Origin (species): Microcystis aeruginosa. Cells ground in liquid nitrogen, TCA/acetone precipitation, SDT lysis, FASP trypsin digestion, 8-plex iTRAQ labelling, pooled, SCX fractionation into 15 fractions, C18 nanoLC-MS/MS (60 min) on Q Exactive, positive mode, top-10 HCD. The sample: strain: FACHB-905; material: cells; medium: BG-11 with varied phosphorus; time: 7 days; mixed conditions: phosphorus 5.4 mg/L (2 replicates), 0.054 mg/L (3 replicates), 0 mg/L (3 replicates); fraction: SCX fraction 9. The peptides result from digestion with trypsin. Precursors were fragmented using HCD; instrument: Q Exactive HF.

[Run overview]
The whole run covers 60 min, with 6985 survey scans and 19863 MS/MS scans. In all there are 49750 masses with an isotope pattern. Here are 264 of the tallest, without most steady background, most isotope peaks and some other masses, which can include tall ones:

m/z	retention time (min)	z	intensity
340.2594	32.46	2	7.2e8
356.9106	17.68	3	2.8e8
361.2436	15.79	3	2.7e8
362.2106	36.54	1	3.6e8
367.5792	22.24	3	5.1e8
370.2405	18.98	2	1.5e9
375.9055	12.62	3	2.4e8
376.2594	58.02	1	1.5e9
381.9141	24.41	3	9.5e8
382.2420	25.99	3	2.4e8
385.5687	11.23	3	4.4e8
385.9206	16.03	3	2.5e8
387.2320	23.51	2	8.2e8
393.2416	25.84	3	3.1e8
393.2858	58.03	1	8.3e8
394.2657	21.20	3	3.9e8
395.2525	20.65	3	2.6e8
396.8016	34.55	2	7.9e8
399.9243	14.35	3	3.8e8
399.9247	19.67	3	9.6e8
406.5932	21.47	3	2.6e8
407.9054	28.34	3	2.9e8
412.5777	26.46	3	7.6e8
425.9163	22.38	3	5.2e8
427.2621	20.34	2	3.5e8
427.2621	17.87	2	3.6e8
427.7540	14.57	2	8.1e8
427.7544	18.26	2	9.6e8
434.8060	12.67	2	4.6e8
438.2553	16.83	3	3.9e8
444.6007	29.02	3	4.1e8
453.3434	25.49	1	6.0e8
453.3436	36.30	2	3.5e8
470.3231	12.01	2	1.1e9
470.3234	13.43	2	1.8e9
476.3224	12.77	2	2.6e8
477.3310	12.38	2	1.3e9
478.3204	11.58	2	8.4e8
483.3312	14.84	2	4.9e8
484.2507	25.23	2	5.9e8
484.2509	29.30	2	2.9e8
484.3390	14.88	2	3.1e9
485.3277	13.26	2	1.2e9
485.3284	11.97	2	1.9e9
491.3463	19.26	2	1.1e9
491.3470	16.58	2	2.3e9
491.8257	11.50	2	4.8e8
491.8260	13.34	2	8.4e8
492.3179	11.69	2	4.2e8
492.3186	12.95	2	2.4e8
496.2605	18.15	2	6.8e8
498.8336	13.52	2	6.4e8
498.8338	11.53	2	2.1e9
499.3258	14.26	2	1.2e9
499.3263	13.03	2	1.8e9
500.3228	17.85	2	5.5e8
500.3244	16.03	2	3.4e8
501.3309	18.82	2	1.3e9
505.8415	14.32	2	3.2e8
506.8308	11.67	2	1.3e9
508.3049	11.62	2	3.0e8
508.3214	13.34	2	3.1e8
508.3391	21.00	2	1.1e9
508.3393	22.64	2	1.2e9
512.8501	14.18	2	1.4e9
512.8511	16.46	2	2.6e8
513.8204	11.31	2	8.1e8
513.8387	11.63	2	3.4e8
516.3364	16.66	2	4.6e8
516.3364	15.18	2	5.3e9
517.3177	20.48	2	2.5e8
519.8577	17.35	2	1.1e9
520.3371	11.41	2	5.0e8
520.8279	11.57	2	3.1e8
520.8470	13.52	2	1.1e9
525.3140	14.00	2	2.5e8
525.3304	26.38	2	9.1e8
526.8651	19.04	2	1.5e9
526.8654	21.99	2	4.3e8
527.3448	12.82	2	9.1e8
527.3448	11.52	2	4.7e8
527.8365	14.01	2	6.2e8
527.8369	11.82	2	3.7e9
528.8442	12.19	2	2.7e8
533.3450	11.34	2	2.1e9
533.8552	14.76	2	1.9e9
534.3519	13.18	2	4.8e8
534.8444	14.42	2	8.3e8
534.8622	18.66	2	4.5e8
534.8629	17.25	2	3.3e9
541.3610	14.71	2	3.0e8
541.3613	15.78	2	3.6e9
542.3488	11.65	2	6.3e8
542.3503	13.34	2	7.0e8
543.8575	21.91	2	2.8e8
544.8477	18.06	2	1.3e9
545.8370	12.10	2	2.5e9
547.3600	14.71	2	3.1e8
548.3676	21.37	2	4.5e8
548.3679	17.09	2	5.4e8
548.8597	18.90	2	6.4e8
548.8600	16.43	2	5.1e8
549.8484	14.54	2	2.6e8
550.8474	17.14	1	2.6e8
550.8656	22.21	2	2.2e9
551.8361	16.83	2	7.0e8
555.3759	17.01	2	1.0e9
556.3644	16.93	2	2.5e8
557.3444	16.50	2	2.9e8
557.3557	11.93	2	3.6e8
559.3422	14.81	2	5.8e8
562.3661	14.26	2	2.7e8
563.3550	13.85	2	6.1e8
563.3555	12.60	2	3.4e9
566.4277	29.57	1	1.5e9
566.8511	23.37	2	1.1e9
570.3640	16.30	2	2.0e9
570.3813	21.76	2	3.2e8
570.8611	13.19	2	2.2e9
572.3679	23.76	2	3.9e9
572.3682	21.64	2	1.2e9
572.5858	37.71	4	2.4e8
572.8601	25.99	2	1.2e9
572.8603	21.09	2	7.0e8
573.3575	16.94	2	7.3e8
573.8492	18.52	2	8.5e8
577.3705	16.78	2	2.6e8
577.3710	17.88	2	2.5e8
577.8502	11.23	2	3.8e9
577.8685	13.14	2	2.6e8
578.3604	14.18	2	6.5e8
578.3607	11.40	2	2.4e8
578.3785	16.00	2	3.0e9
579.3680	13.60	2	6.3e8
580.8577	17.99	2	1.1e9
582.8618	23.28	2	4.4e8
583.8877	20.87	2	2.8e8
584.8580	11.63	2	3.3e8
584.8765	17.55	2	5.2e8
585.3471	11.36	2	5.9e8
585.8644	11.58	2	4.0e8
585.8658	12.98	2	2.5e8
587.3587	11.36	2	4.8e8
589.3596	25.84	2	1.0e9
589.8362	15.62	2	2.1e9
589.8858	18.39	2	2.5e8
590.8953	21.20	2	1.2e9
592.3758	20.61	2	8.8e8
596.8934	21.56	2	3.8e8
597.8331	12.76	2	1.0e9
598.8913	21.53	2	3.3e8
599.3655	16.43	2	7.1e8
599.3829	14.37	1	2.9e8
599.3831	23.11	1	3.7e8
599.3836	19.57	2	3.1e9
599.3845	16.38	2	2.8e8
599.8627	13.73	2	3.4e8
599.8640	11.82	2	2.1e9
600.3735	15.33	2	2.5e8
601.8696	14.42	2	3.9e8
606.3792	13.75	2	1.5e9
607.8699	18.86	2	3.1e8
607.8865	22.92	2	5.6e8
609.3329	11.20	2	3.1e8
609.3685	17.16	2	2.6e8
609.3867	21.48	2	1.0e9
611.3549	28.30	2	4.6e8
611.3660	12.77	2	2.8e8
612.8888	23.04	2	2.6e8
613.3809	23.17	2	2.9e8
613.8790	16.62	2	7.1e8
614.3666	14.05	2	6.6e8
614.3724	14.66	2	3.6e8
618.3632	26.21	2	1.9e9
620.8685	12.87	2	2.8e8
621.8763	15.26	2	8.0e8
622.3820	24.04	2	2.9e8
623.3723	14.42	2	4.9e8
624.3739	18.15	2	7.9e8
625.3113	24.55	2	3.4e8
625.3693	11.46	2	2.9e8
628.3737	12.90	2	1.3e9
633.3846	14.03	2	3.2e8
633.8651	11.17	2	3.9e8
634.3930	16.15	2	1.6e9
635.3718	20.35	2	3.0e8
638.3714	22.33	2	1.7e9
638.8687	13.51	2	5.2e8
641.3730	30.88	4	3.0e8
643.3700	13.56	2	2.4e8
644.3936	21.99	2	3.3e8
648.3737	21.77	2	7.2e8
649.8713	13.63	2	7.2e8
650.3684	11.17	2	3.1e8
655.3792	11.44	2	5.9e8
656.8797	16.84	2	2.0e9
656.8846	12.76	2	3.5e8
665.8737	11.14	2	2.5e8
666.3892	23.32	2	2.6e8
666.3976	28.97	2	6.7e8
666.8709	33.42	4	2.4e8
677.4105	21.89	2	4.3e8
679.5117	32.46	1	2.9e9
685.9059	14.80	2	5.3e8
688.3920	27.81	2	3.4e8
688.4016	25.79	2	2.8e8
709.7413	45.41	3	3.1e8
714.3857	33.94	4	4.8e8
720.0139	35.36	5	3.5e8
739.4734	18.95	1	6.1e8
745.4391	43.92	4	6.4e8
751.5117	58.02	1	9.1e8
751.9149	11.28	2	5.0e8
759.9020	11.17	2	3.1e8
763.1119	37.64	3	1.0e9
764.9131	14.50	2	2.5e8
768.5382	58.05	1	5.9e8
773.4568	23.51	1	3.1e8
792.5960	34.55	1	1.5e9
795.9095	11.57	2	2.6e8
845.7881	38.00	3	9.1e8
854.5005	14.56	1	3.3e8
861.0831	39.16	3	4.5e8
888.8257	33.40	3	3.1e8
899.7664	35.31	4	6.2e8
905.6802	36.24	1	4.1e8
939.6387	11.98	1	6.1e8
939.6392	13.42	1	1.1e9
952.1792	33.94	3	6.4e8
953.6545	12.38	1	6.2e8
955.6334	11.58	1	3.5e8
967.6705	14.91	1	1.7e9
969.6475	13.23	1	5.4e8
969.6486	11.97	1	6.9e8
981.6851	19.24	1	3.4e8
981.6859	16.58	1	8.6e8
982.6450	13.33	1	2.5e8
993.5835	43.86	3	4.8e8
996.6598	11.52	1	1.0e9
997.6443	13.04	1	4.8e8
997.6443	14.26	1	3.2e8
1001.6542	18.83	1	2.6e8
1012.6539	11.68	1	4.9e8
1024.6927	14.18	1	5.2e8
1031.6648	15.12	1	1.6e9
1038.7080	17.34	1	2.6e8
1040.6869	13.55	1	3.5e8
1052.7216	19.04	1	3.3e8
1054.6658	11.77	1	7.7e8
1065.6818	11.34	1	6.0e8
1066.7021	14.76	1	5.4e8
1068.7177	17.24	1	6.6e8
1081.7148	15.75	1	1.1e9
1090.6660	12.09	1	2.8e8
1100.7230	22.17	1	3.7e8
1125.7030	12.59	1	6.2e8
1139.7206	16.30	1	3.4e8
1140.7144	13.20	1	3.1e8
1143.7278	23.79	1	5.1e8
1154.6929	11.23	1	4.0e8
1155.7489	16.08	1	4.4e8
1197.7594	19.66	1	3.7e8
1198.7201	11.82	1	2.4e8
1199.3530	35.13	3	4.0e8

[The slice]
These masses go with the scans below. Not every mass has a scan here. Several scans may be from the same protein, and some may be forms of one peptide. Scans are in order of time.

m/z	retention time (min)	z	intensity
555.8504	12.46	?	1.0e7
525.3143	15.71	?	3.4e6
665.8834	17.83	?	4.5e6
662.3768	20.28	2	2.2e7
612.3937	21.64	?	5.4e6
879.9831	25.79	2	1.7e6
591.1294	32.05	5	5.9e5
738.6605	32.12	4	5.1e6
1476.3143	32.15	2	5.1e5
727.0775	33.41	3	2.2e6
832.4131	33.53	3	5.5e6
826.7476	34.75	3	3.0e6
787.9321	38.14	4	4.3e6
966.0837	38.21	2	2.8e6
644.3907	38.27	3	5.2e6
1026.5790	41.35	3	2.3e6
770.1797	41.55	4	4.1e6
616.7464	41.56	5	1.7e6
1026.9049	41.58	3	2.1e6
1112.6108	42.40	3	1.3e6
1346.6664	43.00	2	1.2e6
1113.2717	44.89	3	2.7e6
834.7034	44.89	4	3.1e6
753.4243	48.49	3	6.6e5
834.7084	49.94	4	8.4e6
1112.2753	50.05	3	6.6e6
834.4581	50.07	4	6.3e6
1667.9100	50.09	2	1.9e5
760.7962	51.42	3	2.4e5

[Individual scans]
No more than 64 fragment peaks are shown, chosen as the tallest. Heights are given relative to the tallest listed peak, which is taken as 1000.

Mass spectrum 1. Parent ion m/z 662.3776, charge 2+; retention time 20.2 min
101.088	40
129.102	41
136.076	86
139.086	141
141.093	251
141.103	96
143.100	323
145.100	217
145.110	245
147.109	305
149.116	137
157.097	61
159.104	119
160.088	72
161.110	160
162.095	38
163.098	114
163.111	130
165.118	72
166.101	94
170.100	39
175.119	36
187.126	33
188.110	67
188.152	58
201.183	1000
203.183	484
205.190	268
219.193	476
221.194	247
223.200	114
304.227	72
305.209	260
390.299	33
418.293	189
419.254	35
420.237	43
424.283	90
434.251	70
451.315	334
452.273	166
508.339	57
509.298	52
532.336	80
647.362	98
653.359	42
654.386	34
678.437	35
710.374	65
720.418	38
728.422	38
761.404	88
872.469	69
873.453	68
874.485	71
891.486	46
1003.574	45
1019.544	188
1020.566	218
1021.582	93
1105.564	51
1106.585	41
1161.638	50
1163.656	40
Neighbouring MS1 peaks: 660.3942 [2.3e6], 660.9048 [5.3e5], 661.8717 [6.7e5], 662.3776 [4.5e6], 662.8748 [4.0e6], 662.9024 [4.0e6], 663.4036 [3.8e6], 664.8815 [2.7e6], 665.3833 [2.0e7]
Sequence: (+304.21)-FGSGGYK(+304.21)
ID confidence: 0.70
Lower-ranked matches: something else (confidence 0.30)
From: DNA gyrase subunit B (gyrB, B0JVQ2), if the peptide is right
Peaks accounted for:
136.076,imm. Y
305.209,tag ion
424.283,a1
451.315,y1
452.273,b1
509.298,b2
653.359,b4
654.386,y3-NH3
710.374,b5
728.422,y4
872.469,y6
873.453,b6

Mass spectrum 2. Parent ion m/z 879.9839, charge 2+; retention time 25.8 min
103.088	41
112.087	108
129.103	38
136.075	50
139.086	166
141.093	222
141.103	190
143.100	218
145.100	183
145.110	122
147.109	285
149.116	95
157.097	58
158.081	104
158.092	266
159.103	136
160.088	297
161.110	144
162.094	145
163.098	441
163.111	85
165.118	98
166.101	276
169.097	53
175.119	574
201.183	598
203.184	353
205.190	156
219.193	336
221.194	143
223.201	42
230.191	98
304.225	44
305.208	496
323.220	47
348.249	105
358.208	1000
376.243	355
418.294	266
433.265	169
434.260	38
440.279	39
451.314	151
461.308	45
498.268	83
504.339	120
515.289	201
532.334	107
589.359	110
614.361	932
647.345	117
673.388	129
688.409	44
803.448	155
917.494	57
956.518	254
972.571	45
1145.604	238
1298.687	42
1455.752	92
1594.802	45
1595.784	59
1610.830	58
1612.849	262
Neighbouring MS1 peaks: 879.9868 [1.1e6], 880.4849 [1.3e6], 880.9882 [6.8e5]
Sequence: (+304.21)-AGVGVDNIDVPAATR
ID confidence: 0.99
From: D-3-phosphoglycerate dehydrogenase (serA, B0JX04)
Peaks accounted for:
112.087,imm. R-NH3
158.092,y1-NH3
175.119,y1
348.249,a1
376.243,b1
433.265,b2
498.268,y5-NH3
504.339,a3
515.289,y5
532.334,b3
589.359,b4
614.361,y6
803.448,b6
917.494,b7
956.518,y9
1145.604,b9

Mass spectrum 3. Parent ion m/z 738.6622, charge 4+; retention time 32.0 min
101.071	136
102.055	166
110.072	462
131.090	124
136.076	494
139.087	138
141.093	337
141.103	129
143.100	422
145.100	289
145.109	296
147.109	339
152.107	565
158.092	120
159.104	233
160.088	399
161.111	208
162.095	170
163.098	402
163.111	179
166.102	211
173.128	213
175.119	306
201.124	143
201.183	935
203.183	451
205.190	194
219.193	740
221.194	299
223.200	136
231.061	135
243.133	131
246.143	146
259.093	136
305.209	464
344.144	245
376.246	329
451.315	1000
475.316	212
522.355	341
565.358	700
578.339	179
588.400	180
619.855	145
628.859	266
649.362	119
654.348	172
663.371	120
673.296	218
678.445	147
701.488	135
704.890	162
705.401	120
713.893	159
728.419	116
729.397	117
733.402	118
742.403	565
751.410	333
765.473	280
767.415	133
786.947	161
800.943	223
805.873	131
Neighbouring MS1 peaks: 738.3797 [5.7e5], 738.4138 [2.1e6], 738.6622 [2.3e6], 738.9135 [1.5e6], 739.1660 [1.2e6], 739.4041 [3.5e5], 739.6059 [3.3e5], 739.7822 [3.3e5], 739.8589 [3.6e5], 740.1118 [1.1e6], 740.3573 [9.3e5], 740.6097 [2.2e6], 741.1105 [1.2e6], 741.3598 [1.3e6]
Sequence: (+304.21)-AVIITHSETSTGVLN(+0.98)DLESINK(+304.21) at M+1
ID confidence: 0.50
Lower-ranked matches: something else (confidence 0.50)
From: Tritium exchange subunit (MAE_45040, B0JTM3), if the peptide is right
Peaks accounted for:
102.055,imm. E
110.072,imm. H
305.209,tag ion
344.144,int LN(+0.98)D
376.246,b1
451.315,y1
475.316,b2
565.358,y2
578.339,b8++
588.400,b3
619.855,b9-H2O++
628.859,b9++
663.371,b10-H2O++
678.445,y3
701.488,b4
713.893,b11-H2O++
742.403,b12-H2O++
751.410,b12++
765.473,y4
800.943,b13++

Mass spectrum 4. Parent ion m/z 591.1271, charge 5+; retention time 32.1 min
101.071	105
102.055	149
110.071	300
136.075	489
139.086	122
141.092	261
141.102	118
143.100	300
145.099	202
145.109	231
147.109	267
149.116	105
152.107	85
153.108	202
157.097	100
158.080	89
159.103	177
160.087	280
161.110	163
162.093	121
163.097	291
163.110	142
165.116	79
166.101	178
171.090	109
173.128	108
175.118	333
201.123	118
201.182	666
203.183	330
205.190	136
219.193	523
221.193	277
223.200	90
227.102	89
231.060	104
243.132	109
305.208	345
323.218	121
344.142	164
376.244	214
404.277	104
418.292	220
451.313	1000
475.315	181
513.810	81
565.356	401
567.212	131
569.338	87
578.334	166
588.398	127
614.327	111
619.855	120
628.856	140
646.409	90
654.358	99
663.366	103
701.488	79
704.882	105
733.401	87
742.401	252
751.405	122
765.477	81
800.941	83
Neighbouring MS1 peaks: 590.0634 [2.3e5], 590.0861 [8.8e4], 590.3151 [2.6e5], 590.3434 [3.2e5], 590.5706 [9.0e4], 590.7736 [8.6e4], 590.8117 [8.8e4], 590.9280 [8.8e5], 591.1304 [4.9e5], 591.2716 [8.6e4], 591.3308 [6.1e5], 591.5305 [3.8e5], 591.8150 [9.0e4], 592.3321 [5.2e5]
Sequence: (+304.21)-AVIITHSETSTGVLN(+0.98)DLESINK(+304.21) at M+1
ID confidence: 0.85
Lower-ranked matches: something else (confidence 0.15)
From: Tritium exchange subunit (MAE_45040, B0JTM3)
Peaks accounted for:
102.055,imm. E
110.071,imm. H
305.208,tag ion
344.142,int LN(+0.98)D
376.244,b1
451.313,y1
475.315,b2
513.810,b7++
565.356,y2
578.334,b8++
588.398,b3
619.855,b9-H2O++
628.856,b9++
663.366,b10-H2O++
701.488,b4
742.401,b12-H2O++
751.405,b12++
765.477,y4
800.941,b13++

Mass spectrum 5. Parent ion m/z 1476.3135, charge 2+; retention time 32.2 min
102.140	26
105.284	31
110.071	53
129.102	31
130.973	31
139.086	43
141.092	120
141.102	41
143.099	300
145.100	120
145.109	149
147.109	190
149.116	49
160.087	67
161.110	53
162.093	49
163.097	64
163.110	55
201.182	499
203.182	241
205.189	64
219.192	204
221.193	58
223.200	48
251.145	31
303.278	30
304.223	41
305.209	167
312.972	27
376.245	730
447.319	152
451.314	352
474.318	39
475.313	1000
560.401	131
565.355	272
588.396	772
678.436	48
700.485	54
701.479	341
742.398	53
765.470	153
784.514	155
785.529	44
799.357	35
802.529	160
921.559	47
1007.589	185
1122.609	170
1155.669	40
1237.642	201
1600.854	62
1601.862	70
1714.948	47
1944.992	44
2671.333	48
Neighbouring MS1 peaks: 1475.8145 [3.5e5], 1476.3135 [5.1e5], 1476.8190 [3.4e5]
Sequence: (+304.21)-AVIITHSETSTGVLN(+0.98)DLESINK(+304.21) at M+1
ID confidence: 0.85
Lower-ranked matches: something else (confidence 0.15)
From: Tritium exchange subunit (MAE_45040, B0JTM3)
Peaks accounted for:
110.071,imm. H
305.209,tag ion
376.245,b1
447.319,a2
451.314,y1
475.313,b2
560.401,a3
565.355,y2
588.396,b3
678.436,y3
701.479,b4
742.398,b12-H2O++
765.470,y4
784.514,b5-H2O
802.529,b5
1007.589,y6
1122.609,y7
1237.642,y8
1600.854,b13
1601.862,b13 isotope

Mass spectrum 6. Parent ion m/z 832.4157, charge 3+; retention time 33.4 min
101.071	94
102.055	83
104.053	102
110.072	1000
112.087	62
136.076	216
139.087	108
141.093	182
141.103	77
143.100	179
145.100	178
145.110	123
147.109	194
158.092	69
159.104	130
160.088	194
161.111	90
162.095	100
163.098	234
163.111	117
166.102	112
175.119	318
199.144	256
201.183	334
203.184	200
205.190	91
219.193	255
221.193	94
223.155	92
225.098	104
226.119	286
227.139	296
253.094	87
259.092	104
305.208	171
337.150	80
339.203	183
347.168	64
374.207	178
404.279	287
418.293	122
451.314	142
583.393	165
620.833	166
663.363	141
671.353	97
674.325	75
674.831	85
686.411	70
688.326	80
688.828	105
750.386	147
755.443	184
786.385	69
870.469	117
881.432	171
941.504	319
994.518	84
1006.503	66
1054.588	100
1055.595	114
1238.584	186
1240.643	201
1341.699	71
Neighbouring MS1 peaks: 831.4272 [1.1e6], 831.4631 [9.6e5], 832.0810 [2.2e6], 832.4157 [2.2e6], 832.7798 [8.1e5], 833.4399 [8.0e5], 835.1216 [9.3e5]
Sequence: (+304.21)-VSGDSMIEDHIADGDLVIM(+15.99)R at M+2
ID confidence: 0.85
Lower-ranked matches: something else (confidence 0.15)
From: LexA repressor (lexA, B0JPQ9)
Peaks accounted for:
102.055,imm. E
104.053,imm. M
110.072,imm. H
112.087,imm. R-NH3
158.092,y1-NH3
175.119,y1
404.279,b1
583.393,y5-CH4SO
663.363,b4
688.326,b10++
688.828,b10++ isotope
750.386,b5
755.443,y7-CH4SO
870.469,y8-CH4SO
881.432,b6
941.504,y9-CH4SO
994.518,b7
1054.588,y10-CH4SO
1055.595,y10-CH4SO isotope
1238.584,b9

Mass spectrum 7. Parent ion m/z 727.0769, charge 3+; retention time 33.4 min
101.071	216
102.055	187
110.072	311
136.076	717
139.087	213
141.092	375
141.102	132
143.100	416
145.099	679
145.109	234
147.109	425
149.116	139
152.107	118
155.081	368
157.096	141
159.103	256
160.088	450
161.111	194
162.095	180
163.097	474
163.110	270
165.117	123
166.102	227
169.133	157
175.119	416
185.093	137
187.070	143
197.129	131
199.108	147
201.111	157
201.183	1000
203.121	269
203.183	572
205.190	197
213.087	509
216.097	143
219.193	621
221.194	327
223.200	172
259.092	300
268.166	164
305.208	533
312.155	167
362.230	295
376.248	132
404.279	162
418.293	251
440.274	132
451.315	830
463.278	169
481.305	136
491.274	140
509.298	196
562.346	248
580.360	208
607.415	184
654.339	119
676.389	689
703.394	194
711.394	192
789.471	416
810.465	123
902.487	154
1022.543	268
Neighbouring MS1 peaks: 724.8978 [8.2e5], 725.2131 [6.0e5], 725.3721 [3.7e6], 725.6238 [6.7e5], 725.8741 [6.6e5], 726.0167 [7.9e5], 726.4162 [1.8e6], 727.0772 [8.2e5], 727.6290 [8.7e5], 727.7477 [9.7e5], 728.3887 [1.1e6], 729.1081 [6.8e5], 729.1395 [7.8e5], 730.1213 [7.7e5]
Sequence: (+304.21)-SAVNIPGLTPDVMEK(+304.21)
ID confidence: 0.99
From: D-3-phosphoglycerate dehydrogenase (serA, B0JX04)
Peaks accounted for:
102.055,imm. E
305.208,tag ion
451.315,y1
463.278,b2
562.346,b3
580.360,y2
676.389,b4
711.394,y3
789.471,b5
810.465,y4
1022.543,y6

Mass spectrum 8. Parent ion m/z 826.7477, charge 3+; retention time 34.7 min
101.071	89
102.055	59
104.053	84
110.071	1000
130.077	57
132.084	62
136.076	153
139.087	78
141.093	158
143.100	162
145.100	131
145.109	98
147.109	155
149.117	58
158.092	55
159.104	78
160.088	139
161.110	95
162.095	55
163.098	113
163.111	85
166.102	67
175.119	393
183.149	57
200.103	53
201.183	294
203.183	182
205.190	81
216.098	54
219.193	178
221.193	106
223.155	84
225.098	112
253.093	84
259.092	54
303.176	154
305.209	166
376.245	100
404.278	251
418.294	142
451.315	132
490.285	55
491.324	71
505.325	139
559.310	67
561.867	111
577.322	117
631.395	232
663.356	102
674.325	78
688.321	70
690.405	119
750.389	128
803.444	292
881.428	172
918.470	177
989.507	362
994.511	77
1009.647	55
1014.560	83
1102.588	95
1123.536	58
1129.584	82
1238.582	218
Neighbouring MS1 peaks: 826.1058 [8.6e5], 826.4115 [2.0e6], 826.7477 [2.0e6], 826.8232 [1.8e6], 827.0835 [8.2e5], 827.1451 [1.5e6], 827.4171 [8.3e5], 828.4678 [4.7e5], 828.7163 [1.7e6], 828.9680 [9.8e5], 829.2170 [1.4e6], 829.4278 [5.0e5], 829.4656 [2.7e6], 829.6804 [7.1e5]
Sequence: (+304.21)-VSGDSMIEDHIADGDLVIMR at M+1
ID confidence: 0.99
From: LexA repressor (lexA, B0JPQ9)
Peaks accounted for:
102.055,imm. E
104.053,imm. M
110.071,imm. H
158.092,y1-NH3
175.119,y1
225.098,int DH-CO
253.093,int DH
305.209,tag ion
404.278,b1
631.395,y5
663.356,b4
688.321,b10++
750.389,b5
803.444,y7
881.428,b6
918.470,y8
989.507,y9
994.511,b7
1102.588,y10
1238.582,b9

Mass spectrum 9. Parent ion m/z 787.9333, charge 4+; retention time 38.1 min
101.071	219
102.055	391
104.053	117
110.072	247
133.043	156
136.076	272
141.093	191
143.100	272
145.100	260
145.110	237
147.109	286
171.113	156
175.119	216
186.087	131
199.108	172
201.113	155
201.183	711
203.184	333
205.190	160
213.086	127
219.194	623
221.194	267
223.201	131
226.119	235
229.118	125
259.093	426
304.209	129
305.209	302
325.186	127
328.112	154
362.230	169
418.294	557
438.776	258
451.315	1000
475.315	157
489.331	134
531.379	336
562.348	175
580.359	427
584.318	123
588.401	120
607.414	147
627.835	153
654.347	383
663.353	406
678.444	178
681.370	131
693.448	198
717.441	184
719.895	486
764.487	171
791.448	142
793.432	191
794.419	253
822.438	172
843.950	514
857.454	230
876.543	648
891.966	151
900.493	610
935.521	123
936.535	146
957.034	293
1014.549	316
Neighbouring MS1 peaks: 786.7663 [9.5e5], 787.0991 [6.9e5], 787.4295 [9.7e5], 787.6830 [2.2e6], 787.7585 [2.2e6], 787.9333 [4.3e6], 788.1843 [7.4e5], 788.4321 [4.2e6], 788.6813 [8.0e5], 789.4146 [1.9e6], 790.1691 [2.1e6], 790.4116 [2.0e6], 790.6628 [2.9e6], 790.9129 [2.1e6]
Sequence: (+304.21)-LLPADSEHSAIFQC(+57.02)LQGVPTGGLK(+304.21) at M+2
ID confidence: 0.85
Lower-ranked matches: something else (confidence 0.15)
From: 1-deoxy-D-xylulose 5-phosphate reductoisomerase (dxr, B0JWW6)
Peaks accounted for:
101.071,imm. Q
102.055,imm. E
110.072,imm. H
133.043,imm. C(cam)
418.294,b1
438.776,y6++
451.315,y1
531.379,b2
584.318,b8++
627.835,b9++
654.347,b10-H2O++
663.353,b10++
678.444,y4
719.895,b11++
793.432,b12++
857.454,b13++
876.543,y6

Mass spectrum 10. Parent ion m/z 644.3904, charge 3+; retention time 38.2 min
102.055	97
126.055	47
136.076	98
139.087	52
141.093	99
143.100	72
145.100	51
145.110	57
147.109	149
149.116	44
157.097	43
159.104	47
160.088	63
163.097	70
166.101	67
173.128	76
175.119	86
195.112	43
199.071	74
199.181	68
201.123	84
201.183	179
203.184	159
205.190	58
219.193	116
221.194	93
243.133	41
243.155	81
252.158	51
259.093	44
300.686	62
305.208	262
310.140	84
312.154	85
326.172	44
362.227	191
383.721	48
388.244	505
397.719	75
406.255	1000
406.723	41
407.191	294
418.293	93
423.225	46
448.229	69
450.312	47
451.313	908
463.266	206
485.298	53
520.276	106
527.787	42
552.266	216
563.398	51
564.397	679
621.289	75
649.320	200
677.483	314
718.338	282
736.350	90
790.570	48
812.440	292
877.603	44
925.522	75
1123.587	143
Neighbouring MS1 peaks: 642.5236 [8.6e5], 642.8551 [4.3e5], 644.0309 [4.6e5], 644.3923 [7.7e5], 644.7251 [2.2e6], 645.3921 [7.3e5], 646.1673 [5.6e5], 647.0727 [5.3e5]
Sequence: (+304.21)-TPPPDLESLLLK(+304.21)
ID confidence: 0.99
From: ATP-dependent Clp protease proteolytic subunit (clpP, B0JHX9)
Peaks accounted for:
102.055,imm. E
305.208,tag ion
310.140,int PPD
406.255,b1
407.191,int PPPD
451.313,y1
485.298,b2-H2O
520.276,int PPPDL
552.266,int PPDLE
564.397,y2
677.483,y3
790.570,y4
812.440,b5
877.603,y5
925.522,b6
1123.587,b8-H2O

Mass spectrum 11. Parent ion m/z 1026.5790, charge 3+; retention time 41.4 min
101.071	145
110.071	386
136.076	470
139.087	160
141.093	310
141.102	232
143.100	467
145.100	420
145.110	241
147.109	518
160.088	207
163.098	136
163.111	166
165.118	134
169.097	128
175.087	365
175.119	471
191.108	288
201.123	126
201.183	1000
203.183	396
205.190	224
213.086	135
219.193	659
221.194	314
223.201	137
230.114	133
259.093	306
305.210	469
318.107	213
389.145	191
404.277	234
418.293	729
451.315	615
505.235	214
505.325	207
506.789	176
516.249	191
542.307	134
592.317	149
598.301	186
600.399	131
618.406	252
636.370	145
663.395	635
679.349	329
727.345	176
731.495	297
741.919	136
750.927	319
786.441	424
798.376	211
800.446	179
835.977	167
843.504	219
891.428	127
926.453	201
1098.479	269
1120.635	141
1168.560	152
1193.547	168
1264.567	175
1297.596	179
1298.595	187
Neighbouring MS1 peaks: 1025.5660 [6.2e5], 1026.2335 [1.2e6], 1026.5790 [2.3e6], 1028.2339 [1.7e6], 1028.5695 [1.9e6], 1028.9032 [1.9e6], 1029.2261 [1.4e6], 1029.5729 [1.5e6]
Sequence: (+304.21)-ISILGSTGSIGTQTLDIVTDHPDK(+304.21) at M+1
ID confidence: 0.90
From: 1-deoxy-D-xylulose 5-phosphate reductoisomerase (dxr, B0JWW6)
Peaks accounted for:
101.071,imm. Q
110.071,imm. H
305.210,tag ion
418.293,b1
451.315,y1
505.325,b2
600.399,b3-H2O
618.406,b3
663.395,y3
731.495,b4
800.446,y4
1120.635,b9

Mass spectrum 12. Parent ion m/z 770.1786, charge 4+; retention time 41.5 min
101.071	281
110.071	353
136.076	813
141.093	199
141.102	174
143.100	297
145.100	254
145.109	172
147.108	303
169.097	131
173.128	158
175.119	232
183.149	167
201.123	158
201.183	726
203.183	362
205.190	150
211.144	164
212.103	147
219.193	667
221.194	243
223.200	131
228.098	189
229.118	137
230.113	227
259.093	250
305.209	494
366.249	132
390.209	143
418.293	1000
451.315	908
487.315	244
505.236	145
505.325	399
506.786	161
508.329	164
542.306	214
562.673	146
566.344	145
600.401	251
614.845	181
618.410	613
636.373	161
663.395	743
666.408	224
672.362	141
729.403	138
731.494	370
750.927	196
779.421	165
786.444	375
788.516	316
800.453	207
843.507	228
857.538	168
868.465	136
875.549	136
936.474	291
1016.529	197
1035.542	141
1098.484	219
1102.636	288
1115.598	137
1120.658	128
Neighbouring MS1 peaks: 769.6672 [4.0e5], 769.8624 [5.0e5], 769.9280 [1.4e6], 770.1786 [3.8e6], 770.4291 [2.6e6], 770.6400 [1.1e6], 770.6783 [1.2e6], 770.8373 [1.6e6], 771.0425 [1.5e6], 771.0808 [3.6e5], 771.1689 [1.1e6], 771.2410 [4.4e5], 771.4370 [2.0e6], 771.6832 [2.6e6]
Sequence: (+304.21)-ISILGSTGSIGTQTLDIVTDHPDK(+304.21) at M+1
ID confidence: 0.95
From: 1-deoxy-D-xylulose 5-phosphate reductoisomerase (dxr, B0JWW6)
Peaks accounted for:
101.071,imm. Q
110.071,imm. H
173.128,int SI-CO
201.123,int SI
212.103,int TQ-H2O
229.118,int LD
230.113,int TQ
305.209,tag ion
418.293,b1
451.315,y1
487.315,b2-H2O
505.325,b2
566.344,y2
600.401,b3-H2O
614.845,y8++
618.410,b3
663.395,y3
672.362,y9++
731.494,b4
779.421,y11++
788.516,b5
800.453,y4
857.538,b6-H2O
875.549,b6
1016.529,y6
1102.636,b9-H2O
1115.598,y7
1120.658,b9

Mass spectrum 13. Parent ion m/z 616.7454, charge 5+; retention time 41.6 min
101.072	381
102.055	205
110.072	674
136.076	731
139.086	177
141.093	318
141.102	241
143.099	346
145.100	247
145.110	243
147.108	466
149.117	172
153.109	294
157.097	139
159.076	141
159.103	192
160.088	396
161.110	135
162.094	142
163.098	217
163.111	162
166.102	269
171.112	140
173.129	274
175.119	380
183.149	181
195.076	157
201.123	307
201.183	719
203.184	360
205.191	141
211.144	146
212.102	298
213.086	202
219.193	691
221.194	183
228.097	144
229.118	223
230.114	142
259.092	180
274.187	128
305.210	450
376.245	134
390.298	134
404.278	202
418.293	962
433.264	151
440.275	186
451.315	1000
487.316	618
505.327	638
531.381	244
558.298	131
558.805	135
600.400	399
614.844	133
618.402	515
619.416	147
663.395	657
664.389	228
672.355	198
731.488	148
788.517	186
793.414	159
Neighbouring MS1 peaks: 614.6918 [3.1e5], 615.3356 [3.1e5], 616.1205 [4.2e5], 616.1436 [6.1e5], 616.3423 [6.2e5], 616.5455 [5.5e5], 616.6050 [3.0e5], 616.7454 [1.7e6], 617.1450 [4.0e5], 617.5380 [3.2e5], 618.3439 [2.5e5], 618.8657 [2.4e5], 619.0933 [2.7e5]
Sequence: (+304.21)-ISILGSTGSIGTQTLDIVTDHPDK(+304.21) at M+3
ID confidence: 0.85
Lower-ranked matches: something else (confidence 0.15)
From: 1-deoxy-D-xylulose 5-phosphate reductoisomerase (dxr, B0JWW6)
Peaks accounted for:
101.072,imm. Q
110.072,imm. H
305.210,tag ion
390.298,a1
418.293,b1
451.315,y1
487.316,b2-H2O
505.327,b2
558.298,y7++
600.400,b3-H2O
614.844,y8++
618.402,b3
663.395,y3
672.355,y9++
731.488,b4
788.517,b5

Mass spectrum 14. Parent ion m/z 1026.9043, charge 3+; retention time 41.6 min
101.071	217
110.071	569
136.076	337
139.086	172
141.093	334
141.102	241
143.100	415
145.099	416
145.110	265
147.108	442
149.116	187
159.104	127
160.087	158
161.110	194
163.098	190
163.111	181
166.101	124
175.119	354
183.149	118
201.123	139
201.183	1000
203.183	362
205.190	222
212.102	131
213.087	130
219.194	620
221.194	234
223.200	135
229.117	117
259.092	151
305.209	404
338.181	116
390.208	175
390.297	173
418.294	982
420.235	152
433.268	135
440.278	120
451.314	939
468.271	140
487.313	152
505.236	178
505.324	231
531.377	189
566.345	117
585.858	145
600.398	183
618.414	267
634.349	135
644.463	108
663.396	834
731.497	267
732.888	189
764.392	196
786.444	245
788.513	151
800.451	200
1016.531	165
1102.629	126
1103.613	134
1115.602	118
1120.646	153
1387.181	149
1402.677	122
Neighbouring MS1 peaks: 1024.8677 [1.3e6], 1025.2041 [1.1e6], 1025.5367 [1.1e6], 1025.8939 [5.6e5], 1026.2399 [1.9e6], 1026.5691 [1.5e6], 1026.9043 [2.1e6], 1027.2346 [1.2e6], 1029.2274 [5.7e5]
Sequence: (+304.21)-ISILGSTGSIGTQTLDIVTDHPDK(+304.21) at M+2
ID confidence: 0.95
From: 1-deoxy-D-xylulose 5-phosphate reductoisomerase (dxr, B0JWW6)
Peaks accounted for:
101.071,imm. Q
110.071,imm. H
305.209,tag ion
390.297,a1
418.294,b1
451.314,y1
487.313,b2-H2O
505.324,b2
566.345,y2
600.398,b3-H2O
618.414,b3
663.396,y3
731.497,b4
788.513,b5
800.451,y4
1016.531,y6
1102.629,b9-H2O
1115.602,y7
1120.646,b9

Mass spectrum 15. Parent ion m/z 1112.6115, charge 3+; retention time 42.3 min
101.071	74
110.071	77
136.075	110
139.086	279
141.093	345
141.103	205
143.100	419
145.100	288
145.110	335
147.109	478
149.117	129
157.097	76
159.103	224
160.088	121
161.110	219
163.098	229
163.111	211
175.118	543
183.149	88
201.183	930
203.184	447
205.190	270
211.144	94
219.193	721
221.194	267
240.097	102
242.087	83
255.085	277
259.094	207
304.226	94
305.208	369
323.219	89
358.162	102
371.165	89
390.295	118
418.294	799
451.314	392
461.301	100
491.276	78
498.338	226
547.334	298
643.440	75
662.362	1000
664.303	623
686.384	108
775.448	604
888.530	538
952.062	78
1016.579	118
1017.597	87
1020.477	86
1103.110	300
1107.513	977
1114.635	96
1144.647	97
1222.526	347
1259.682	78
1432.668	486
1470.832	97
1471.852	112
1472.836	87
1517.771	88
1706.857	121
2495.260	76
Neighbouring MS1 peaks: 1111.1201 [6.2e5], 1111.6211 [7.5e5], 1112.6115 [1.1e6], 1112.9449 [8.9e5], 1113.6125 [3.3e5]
Sequence: (+304.21)-LEDIIQQNLVK(+304.21)PIDSLAGDSELC(+57.02)R at M+1
ID confidence: 0.98
From: Chitinase (MAE_26300, B0JIF4)
Peaks accounted for:
101.071,imm. Q
175.118,y1
183.149,int PI-CO
211.144,int PI
305.208,tag ion
371.165,int QQN
390.295,a1
418.294,b1
547.334,b2
643.440,int K(+304.21)PI
662.362,b3
664.303,y5
775.448,b4
888.530,b5
952.062,b11++
1016.579,b6
1020.477,y9
1107.513,y10
1114.635,b14++
1144.647,b7
1222.526,y11
1432.668,y13
1470.832,b10

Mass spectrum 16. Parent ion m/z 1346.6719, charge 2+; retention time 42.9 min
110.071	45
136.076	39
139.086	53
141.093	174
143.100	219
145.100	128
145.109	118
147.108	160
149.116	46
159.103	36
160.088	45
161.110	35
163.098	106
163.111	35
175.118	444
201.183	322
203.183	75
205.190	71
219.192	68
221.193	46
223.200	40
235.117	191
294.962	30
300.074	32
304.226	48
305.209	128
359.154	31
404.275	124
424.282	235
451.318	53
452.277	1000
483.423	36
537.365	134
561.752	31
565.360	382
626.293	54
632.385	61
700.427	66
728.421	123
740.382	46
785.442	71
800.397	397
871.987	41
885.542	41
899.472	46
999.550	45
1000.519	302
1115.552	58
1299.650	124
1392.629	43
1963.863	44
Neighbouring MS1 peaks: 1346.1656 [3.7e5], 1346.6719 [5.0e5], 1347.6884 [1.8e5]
Sequence: (+304.21)-FLYGVDDYDALDTVPHYLDR at M+1
ID confidence: 0.99
From: Lysine--tRNA ligase (lysS, B0JIK2)
Peaks accounted for:
110.071,imm. H
136.076,imm. Y
175.118,y1
235.117,int PH
305.209,tag ion
424.282,a1
452.277,b1
537.365,a2
565.360,b2
700.427,a3
728.421,b3
785.442,b4
800.397,y6
899.472,y7
999.550,b6
1000.519,y8
1115.552,y9
1299.650,y11
1392.629,b9
1963.863,y17

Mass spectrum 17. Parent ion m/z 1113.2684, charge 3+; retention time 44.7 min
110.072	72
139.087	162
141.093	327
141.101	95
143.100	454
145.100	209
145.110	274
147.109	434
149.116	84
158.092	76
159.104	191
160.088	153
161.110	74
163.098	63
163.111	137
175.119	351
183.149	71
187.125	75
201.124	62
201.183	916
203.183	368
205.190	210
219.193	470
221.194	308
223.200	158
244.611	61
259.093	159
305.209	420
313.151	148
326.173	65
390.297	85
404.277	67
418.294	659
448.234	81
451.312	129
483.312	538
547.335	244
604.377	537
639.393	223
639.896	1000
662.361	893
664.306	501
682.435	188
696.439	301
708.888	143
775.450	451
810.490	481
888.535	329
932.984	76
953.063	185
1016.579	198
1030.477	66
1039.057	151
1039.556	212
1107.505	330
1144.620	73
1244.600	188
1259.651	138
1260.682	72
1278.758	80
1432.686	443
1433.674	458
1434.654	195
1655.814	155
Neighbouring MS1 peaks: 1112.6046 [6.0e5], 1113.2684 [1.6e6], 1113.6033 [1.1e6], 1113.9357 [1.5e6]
Sequence: (+304.21)-LEDIIQQN(+0.98)LVK(+304.21)PIDSLAGDSELC(+57.02)R at M+2
ID confidence: 0.65
Lower-ranked matches: (+304.21)-LEDIIQQNLVK(+304.21)PIDSLAGDSELC(+57.02)R at M+3 (confidence 0.20); (+304.21)-LEDIIQQ(+0.98)NLVK(+304.21)PIDSLAGDSELC(+57.02)R at M+2 (confidence 0.05)
The 1 Da shift has two readings: isotope or deamidation.
From: Chitinase (MAE_26300, B0JIF4)
Peaks accounted for, assuming the first:
158.092,y1-NH3
175.119,y1
305.209,tag ion
390.297,a1
418.294,b1
448.234,y3
547.335,b2
662.361,b3
664.306,y5
775.450,b4
888.535,b5
932.984,y14++
1016.579,b6
1039.057,y16++
1039.556,y16++ isotope
1107.505,y10
1432.686,y13

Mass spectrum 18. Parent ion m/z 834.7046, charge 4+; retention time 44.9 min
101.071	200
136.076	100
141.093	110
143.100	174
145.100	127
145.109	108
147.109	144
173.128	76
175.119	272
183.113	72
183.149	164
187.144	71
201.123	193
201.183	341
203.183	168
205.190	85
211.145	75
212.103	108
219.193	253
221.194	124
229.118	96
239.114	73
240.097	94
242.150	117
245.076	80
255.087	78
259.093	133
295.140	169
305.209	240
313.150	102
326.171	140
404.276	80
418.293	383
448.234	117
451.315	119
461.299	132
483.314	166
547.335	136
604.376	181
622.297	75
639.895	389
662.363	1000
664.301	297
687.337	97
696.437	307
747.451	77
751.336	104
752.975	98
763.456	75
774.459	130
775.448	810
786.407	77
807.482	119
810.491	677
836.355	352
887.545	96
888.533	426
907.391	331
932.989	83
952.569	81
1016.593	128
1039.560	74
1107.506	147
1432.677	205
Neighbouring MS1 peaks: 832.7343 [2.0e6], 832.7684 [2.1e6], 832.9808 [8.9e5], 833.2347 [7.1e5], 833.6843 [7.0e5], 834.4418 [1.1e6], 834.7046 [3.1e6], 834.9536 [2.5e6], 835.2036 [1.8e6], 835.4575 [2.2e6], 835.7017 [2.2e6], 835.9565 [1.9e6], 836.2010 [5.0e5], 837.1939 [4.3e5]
Sequence: (+304.21)-LEDIIQQN(+0.98)LVK(+304.21)PIDSLAGDSELC(+57.02)R
ID confidence: 0.65
Lower-ranked matches: (+304.21)-LEDIIQQ(+0.98)NLVK(+304.21)PIDSLAGDSELC(+57.02)R (confidence 0.10); (+304.21)-LEDIIQQNLVK(+304.21)PIDSLAGDSELC(+57.02)R at M+1 (confidence 0.10)
The 1 Da shift has two readings: isotope or deamidation.
From: Chitinase (MAE_26300, B0JIF4)
Peaks accounted for, assuming the first:
101.071,imm. Q
173.128,int SL-CO
175.119,y1
183.113,int SL-H2O
183.149,int PI-CO
201.123,int SL
211.145,int PI
229.118,int DI
242.150,int IQ
245.076,int ED
326.171,int PID
418.293,b1
448.234,y3
547.335,b2
662.363,b3
664.301,y5
747.451,a4
775.448,b4
836.355,y7
888.533,b5
907.391,y8
932.989,y14++
952.569,b11++
1016.593,b6
1107.506,y10
1432.677,y13

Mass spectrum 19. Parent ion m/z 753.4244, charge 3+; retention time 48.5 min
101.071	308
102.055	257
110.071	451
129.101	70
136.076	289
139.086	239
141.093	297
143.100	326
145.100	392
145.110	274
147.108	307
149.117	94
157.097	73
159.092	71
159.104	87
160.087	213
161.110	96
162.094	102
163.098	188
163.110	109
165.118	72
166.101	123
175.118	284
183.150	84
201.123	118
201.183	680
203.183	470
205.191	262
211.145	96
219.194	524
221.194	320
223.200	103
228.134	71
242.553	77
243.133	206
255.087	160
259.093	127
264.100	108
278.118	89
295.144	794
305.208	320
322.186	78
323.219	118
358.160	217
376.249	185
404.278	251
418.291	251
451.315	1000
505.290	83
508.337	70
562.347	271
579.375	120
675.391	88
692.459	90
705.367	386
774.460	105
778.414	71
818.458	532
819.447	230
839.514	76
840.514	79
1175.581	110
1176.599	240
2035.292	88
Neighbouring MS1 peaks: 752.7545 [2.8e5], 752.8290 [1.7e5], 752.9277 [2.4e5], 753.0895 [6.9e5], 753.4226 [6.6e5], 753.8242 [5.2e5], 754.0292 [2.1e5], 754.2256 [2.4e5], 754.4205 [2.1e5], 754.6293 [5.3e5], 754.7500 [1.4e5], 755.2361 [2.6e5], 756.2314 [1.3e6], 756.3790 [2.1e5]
Sequence: (+304.21)-AEEAIIEDLEFLQK(+304.21) at M+2
ID confidence: 0.99
From: Ribonuclease E (rne, B0JV08)
Peaks accounted for:
101.071,imm. Q
102.055,imm. E
376.249,b1
451.315,y1
505.290,b2
562.347,y2-NH3
579.375,y2
692.459,y3
705.367,b4
818.458,b5
839.514,y4
840.514,y4 isotope

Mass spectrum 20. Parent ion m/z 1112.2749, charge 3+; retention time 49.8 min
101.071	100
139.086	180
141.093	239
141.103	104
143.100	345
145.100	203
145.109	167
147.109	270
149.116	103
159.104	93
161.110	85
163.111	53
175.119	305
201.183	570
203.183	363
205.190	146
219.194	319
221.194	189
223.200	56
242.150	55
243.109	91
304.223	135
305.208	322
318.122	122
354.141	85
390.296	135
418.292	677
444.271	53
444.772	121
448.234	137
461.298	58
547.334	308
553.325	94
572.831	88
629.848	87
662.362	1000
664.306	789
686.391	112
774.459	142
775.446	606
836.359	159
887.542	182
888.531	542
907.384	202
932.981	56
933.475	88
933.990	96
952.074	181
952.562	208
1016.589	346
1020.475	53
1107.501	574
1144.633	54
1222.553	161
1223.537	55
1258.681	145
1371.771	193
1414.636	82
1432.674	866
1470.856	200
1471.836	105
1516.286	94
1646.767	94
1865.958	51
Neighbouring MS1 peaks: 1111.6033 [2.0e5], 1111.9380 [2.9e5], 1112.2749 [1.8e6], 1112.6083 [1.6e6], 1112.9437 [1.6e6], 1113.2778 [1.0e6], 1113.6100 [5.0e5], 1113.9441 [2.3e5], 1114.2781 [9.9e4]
Sequence: (+304.21)-LEDIIQQNLVK(+304.21)PIDSLAGDSELC(+57.02)R
ID confidence: 0.99
From: Chitinase (MAE_26300, B0JIF4)
Peaks accounted for:
101.071,imm. Q
175.119,y1
242.150,int IQ
243.109,int QN
318.122,y2-NH3
390.296,a1
418.292,b1
448.234,y3
547.334,b2
662.362,b3
664.306,y5
775.446,b4
836.359,y7
888.531,b5
907.384,y8
932.981,y14++
933.475,y14++ isotope
952.074,b11++
1016.589,b6
1020.475,y9
1107.501,y10
1144.633,b7
1222.553,y11
1258.681,b8
1371.771,b9
1414.636,y13-H2O
1432.674,y13
1470.856,b10

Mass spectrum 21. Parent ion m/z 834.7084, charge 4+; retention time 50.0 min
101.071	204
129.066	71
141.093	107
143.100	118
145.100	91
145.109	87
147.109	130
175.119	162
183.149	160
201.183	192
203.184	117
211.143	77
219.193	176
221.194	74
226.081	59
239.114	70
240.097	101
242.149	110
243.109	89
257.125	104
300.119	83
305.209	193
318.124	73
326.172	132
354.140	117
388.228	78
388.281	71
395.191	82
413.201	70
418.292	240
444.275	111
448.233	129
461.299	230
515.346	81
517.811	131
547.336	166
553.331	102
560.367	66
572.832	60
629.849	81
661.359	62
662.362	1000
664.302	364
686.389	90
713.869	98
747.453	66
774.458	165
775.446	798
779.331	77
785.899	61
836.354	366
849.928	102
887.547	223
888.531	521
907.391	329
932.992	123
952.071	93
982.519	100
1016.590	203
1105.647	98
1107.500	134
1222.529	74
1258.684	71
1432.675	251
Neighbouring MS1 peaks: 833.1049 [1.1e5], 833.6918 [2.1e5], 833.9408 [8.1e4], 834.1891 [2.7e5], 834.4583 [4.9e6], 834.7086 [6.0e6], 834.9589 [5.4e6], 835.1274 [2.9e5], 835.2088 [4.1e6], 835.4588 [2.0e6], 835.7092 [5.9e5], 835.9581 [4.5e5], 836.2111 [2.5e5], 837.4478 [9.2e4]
Sequence: (+304.21)-LEDIIQQNLVK(+304.21)PIDSLAGDSELC(+57.02)R at M+1
ID confidence: 0.99
From: Chitinase (MAE_26300, B0JIF4)
Peaks accounted for:
101.071,imm. Q
129.066,int AG
175.119,y1
183.149,int PI-CO
211.143,int PI
242.149,int IQ
243.109,int QN
257.125,int QQ
305.209,tag ion
318.124,y2-NH3
326.172,int PID
413.201,int PIDS
418.292,b1
448.233,y3
547.336,b2
662.362,b3
664.302,y5
747.453,a4
775.446,b4
779.331,y6
836.354,y7
888.531,b5
907.391,y8
932.992,y14++
952.071,b11++
982.519,y15++
1016.590,b6
1105.647,b14-H2O++
1107.500,y10
1222.529,y11
1258.684,b8
1432.675,y13

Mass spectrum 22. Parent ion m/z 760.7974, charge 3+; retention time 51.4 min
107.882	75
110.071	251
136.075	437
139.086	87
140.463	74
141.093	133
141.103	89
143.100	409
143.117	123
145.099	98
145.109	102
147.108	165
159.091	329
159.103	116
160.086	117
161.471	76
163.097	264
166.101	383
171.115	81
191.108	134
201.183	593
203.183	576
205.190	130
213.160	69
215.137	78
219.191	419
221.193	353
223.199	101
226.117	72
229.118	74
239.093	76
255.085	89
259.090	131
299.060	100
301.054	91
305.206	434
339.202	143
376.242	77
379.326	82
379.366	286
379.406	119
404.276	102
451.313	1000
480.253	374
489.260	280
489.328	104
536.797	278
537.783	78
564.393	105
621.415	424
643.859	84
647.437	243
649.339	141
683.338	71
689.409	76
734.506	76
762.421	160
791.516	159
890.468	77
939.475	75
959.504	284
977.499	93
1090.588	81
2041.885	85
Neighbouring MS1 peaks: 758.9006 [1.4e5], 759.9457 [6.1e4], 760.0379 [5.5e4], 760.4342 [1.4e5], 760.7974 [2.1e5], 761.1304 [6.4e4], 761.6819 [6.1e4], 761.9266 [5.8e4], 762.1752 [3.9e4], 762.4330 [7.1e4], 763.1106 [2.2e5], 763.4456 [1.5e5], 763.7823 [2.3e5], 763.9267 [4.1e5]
Sequence: (+304.21)-NTEIQSLITALGLGIK(+304.21) at M+1
ID confidence: 0.99
From: DNA gyrase subunit B (gyrB, B0JVQ2)
Peaks accounted for:
305.206,tag ion
451.313,y1
564.393,y2
621.415,y3
649.339,b3
734.506,y4
762.421,b4
791.516,y5
890.468,b5
959.504,b6-H2O
977.499,b6
1090.588,b7

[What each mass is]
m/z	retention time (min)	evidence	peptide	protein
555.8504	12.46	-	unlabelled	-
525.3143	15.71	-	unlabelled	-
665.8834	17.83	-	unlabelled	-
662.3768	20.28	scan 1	(+304.21)-FGSGGYK(+304.21) (uncertain)	gyrB, if the peptide is right
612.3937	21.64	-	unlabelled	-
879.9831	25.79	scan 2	(+304.21)-AGVGVDNIDVPAATR	serA
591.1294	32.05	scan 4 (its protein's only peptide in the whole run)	(+304.21)-AVIITHSETSTGVLN(+0.98)DLESINK(+304.21) at M+1	Tritium exchange subunit (B0JTM3) (rests on one peptide)
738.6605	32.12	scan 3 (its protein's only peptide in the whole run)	(+304.21)-AVIITHSETSTGVLN(+0.98)DLESINK(+304.21) at M+1 (uncertain)	Tritium exchange subunit (B0JTM3), if the peptide is right (rests on one peptide)
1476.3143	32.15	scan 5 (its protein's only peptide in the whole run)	(+304.21)-AVIITHSETSTGVLN(+0.98)DLESINK(+304.21) at M+1	Tritium exchange subunit (B0JTM3) (rests on one peptide)
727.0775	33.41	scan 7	(+304.21)-SAVNIPGLTPDVMEK(+304.21)	serA
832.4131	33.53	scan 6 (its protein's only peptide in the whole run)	(+304.21)-VSGDSMIEDHIADGDLVIM(+15.99)R at M+2	lexA (rests on one peptide)
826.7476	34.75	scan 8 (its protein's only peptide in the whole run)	(+304.21)-VSGDSMIEDHIADGDLVIMR at M+1	lexA (rests on one peptide)
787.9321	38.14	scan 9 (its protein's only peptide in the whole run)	(+304.21)-LLPADSEHSAIFQC(+57.02)LQGVPTGGLK(+304.21) at M+2	dxr (rests on one peptide)
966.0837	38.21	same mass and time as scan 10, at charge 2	(+304.21)-TPPPDLESLLLK(+304.21)	clpP
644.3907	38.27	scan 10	(+304.21)-TPPPDLESLLLK(+304.21)	clpP
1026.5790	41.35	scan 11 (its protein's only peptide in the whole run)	(+304.21)-ISILGSTGSIGTQTLDIVTDHPDK(+304.21) at M+1	dxr (rests on one peptide)
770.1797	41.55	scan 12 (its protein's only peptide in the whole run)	(+304.21)-ISILGSTGSIGTQTLDIVTDHPDK(+304.21) at M+1	dxr (rests on one peptide)
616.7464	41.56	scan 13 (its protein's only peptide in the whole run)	(+304.21)-ISILGSTGSIGTQTLDIVTDHPDK(+304.21) at M+3	dxr (rests on one peptide)
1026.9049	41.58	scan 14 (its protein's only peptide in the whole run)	(+304.21)-ISILGSTGSIGTQTLDIVTDHPDK(+304.21) at M+2	dxr (rests on one peptide)
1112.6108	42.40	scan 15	(+304.21)-LEDIIQQNLVK(+304.21)PIDSLAGDSELC(+57.02)R at M+1	Chitinase (B0JIF4)
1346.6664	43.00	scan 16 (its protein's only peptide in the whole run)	(+304.21)-FLYGVDDYDALDTVPHYLDR at M+1	lysS (rests on one peptide)
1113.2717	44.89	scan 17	(+304.21)-LEDIIQQN(+0.98)LVK(+304.21)PIDSLAGDSELC(+57.02)R at M+2 (uncertain)	Chitinase (B0JIF4)
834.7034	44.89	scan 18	(+304.21)-LEDIIQQN(+0.98)LVK(+304.21)PIDSLAGDSELC(+57.02)R (uncertain)	Chitinase (B0JIF4)
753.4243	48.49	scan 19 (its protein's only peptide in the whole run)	(+304.21)-AEEAIIEDLEFLQK(+304.21) at M+2	rne (rests on one peptide)
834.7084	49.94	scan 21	(+304.21)-LEDIIQQNLVK(+304.21)PIDSLAGDSELC(+57.02)R at M+1	Chitinase (B0JIF4)
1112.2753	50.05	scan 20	(+304.21)-LEDIIQQNLVK(+304.21)PIDSLAGDSELC(+57.02)R	Chitinase (B0JIF4)
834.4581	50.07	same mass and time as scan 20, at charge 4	(+304.21)-LEDIIQQNLVK(+304.21)PIDSLAGDSELC(+57.02)R	Chitinase (B0JIF4)
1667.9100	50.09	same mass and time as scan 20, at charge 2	(+304.21)-LEDIIQQNLVK(+304.21)PIDSLAGDSELC(+57.02)R	Chitinase (B0JIF4)
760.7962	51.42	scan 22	(+304.21)-NTEIQSLITALGLGIK(+304.21) at M+1	gyrB

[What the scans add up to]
- Scans 2 and 7: 2 peptides of D-3-phosphoglycerate dehydrogenase (serA, B0JX04). These scans cover residues 70-84 and 308-322 of its 525 residues.
- Scans 9, 11, 12, 13 and 14: 2 peptides of 1-deoxy-D-xylulose 5-phosphate reductoisomerase (dxr, B0JWW6). These scans cover residues 4-27 and 146-169 of its 390 residues.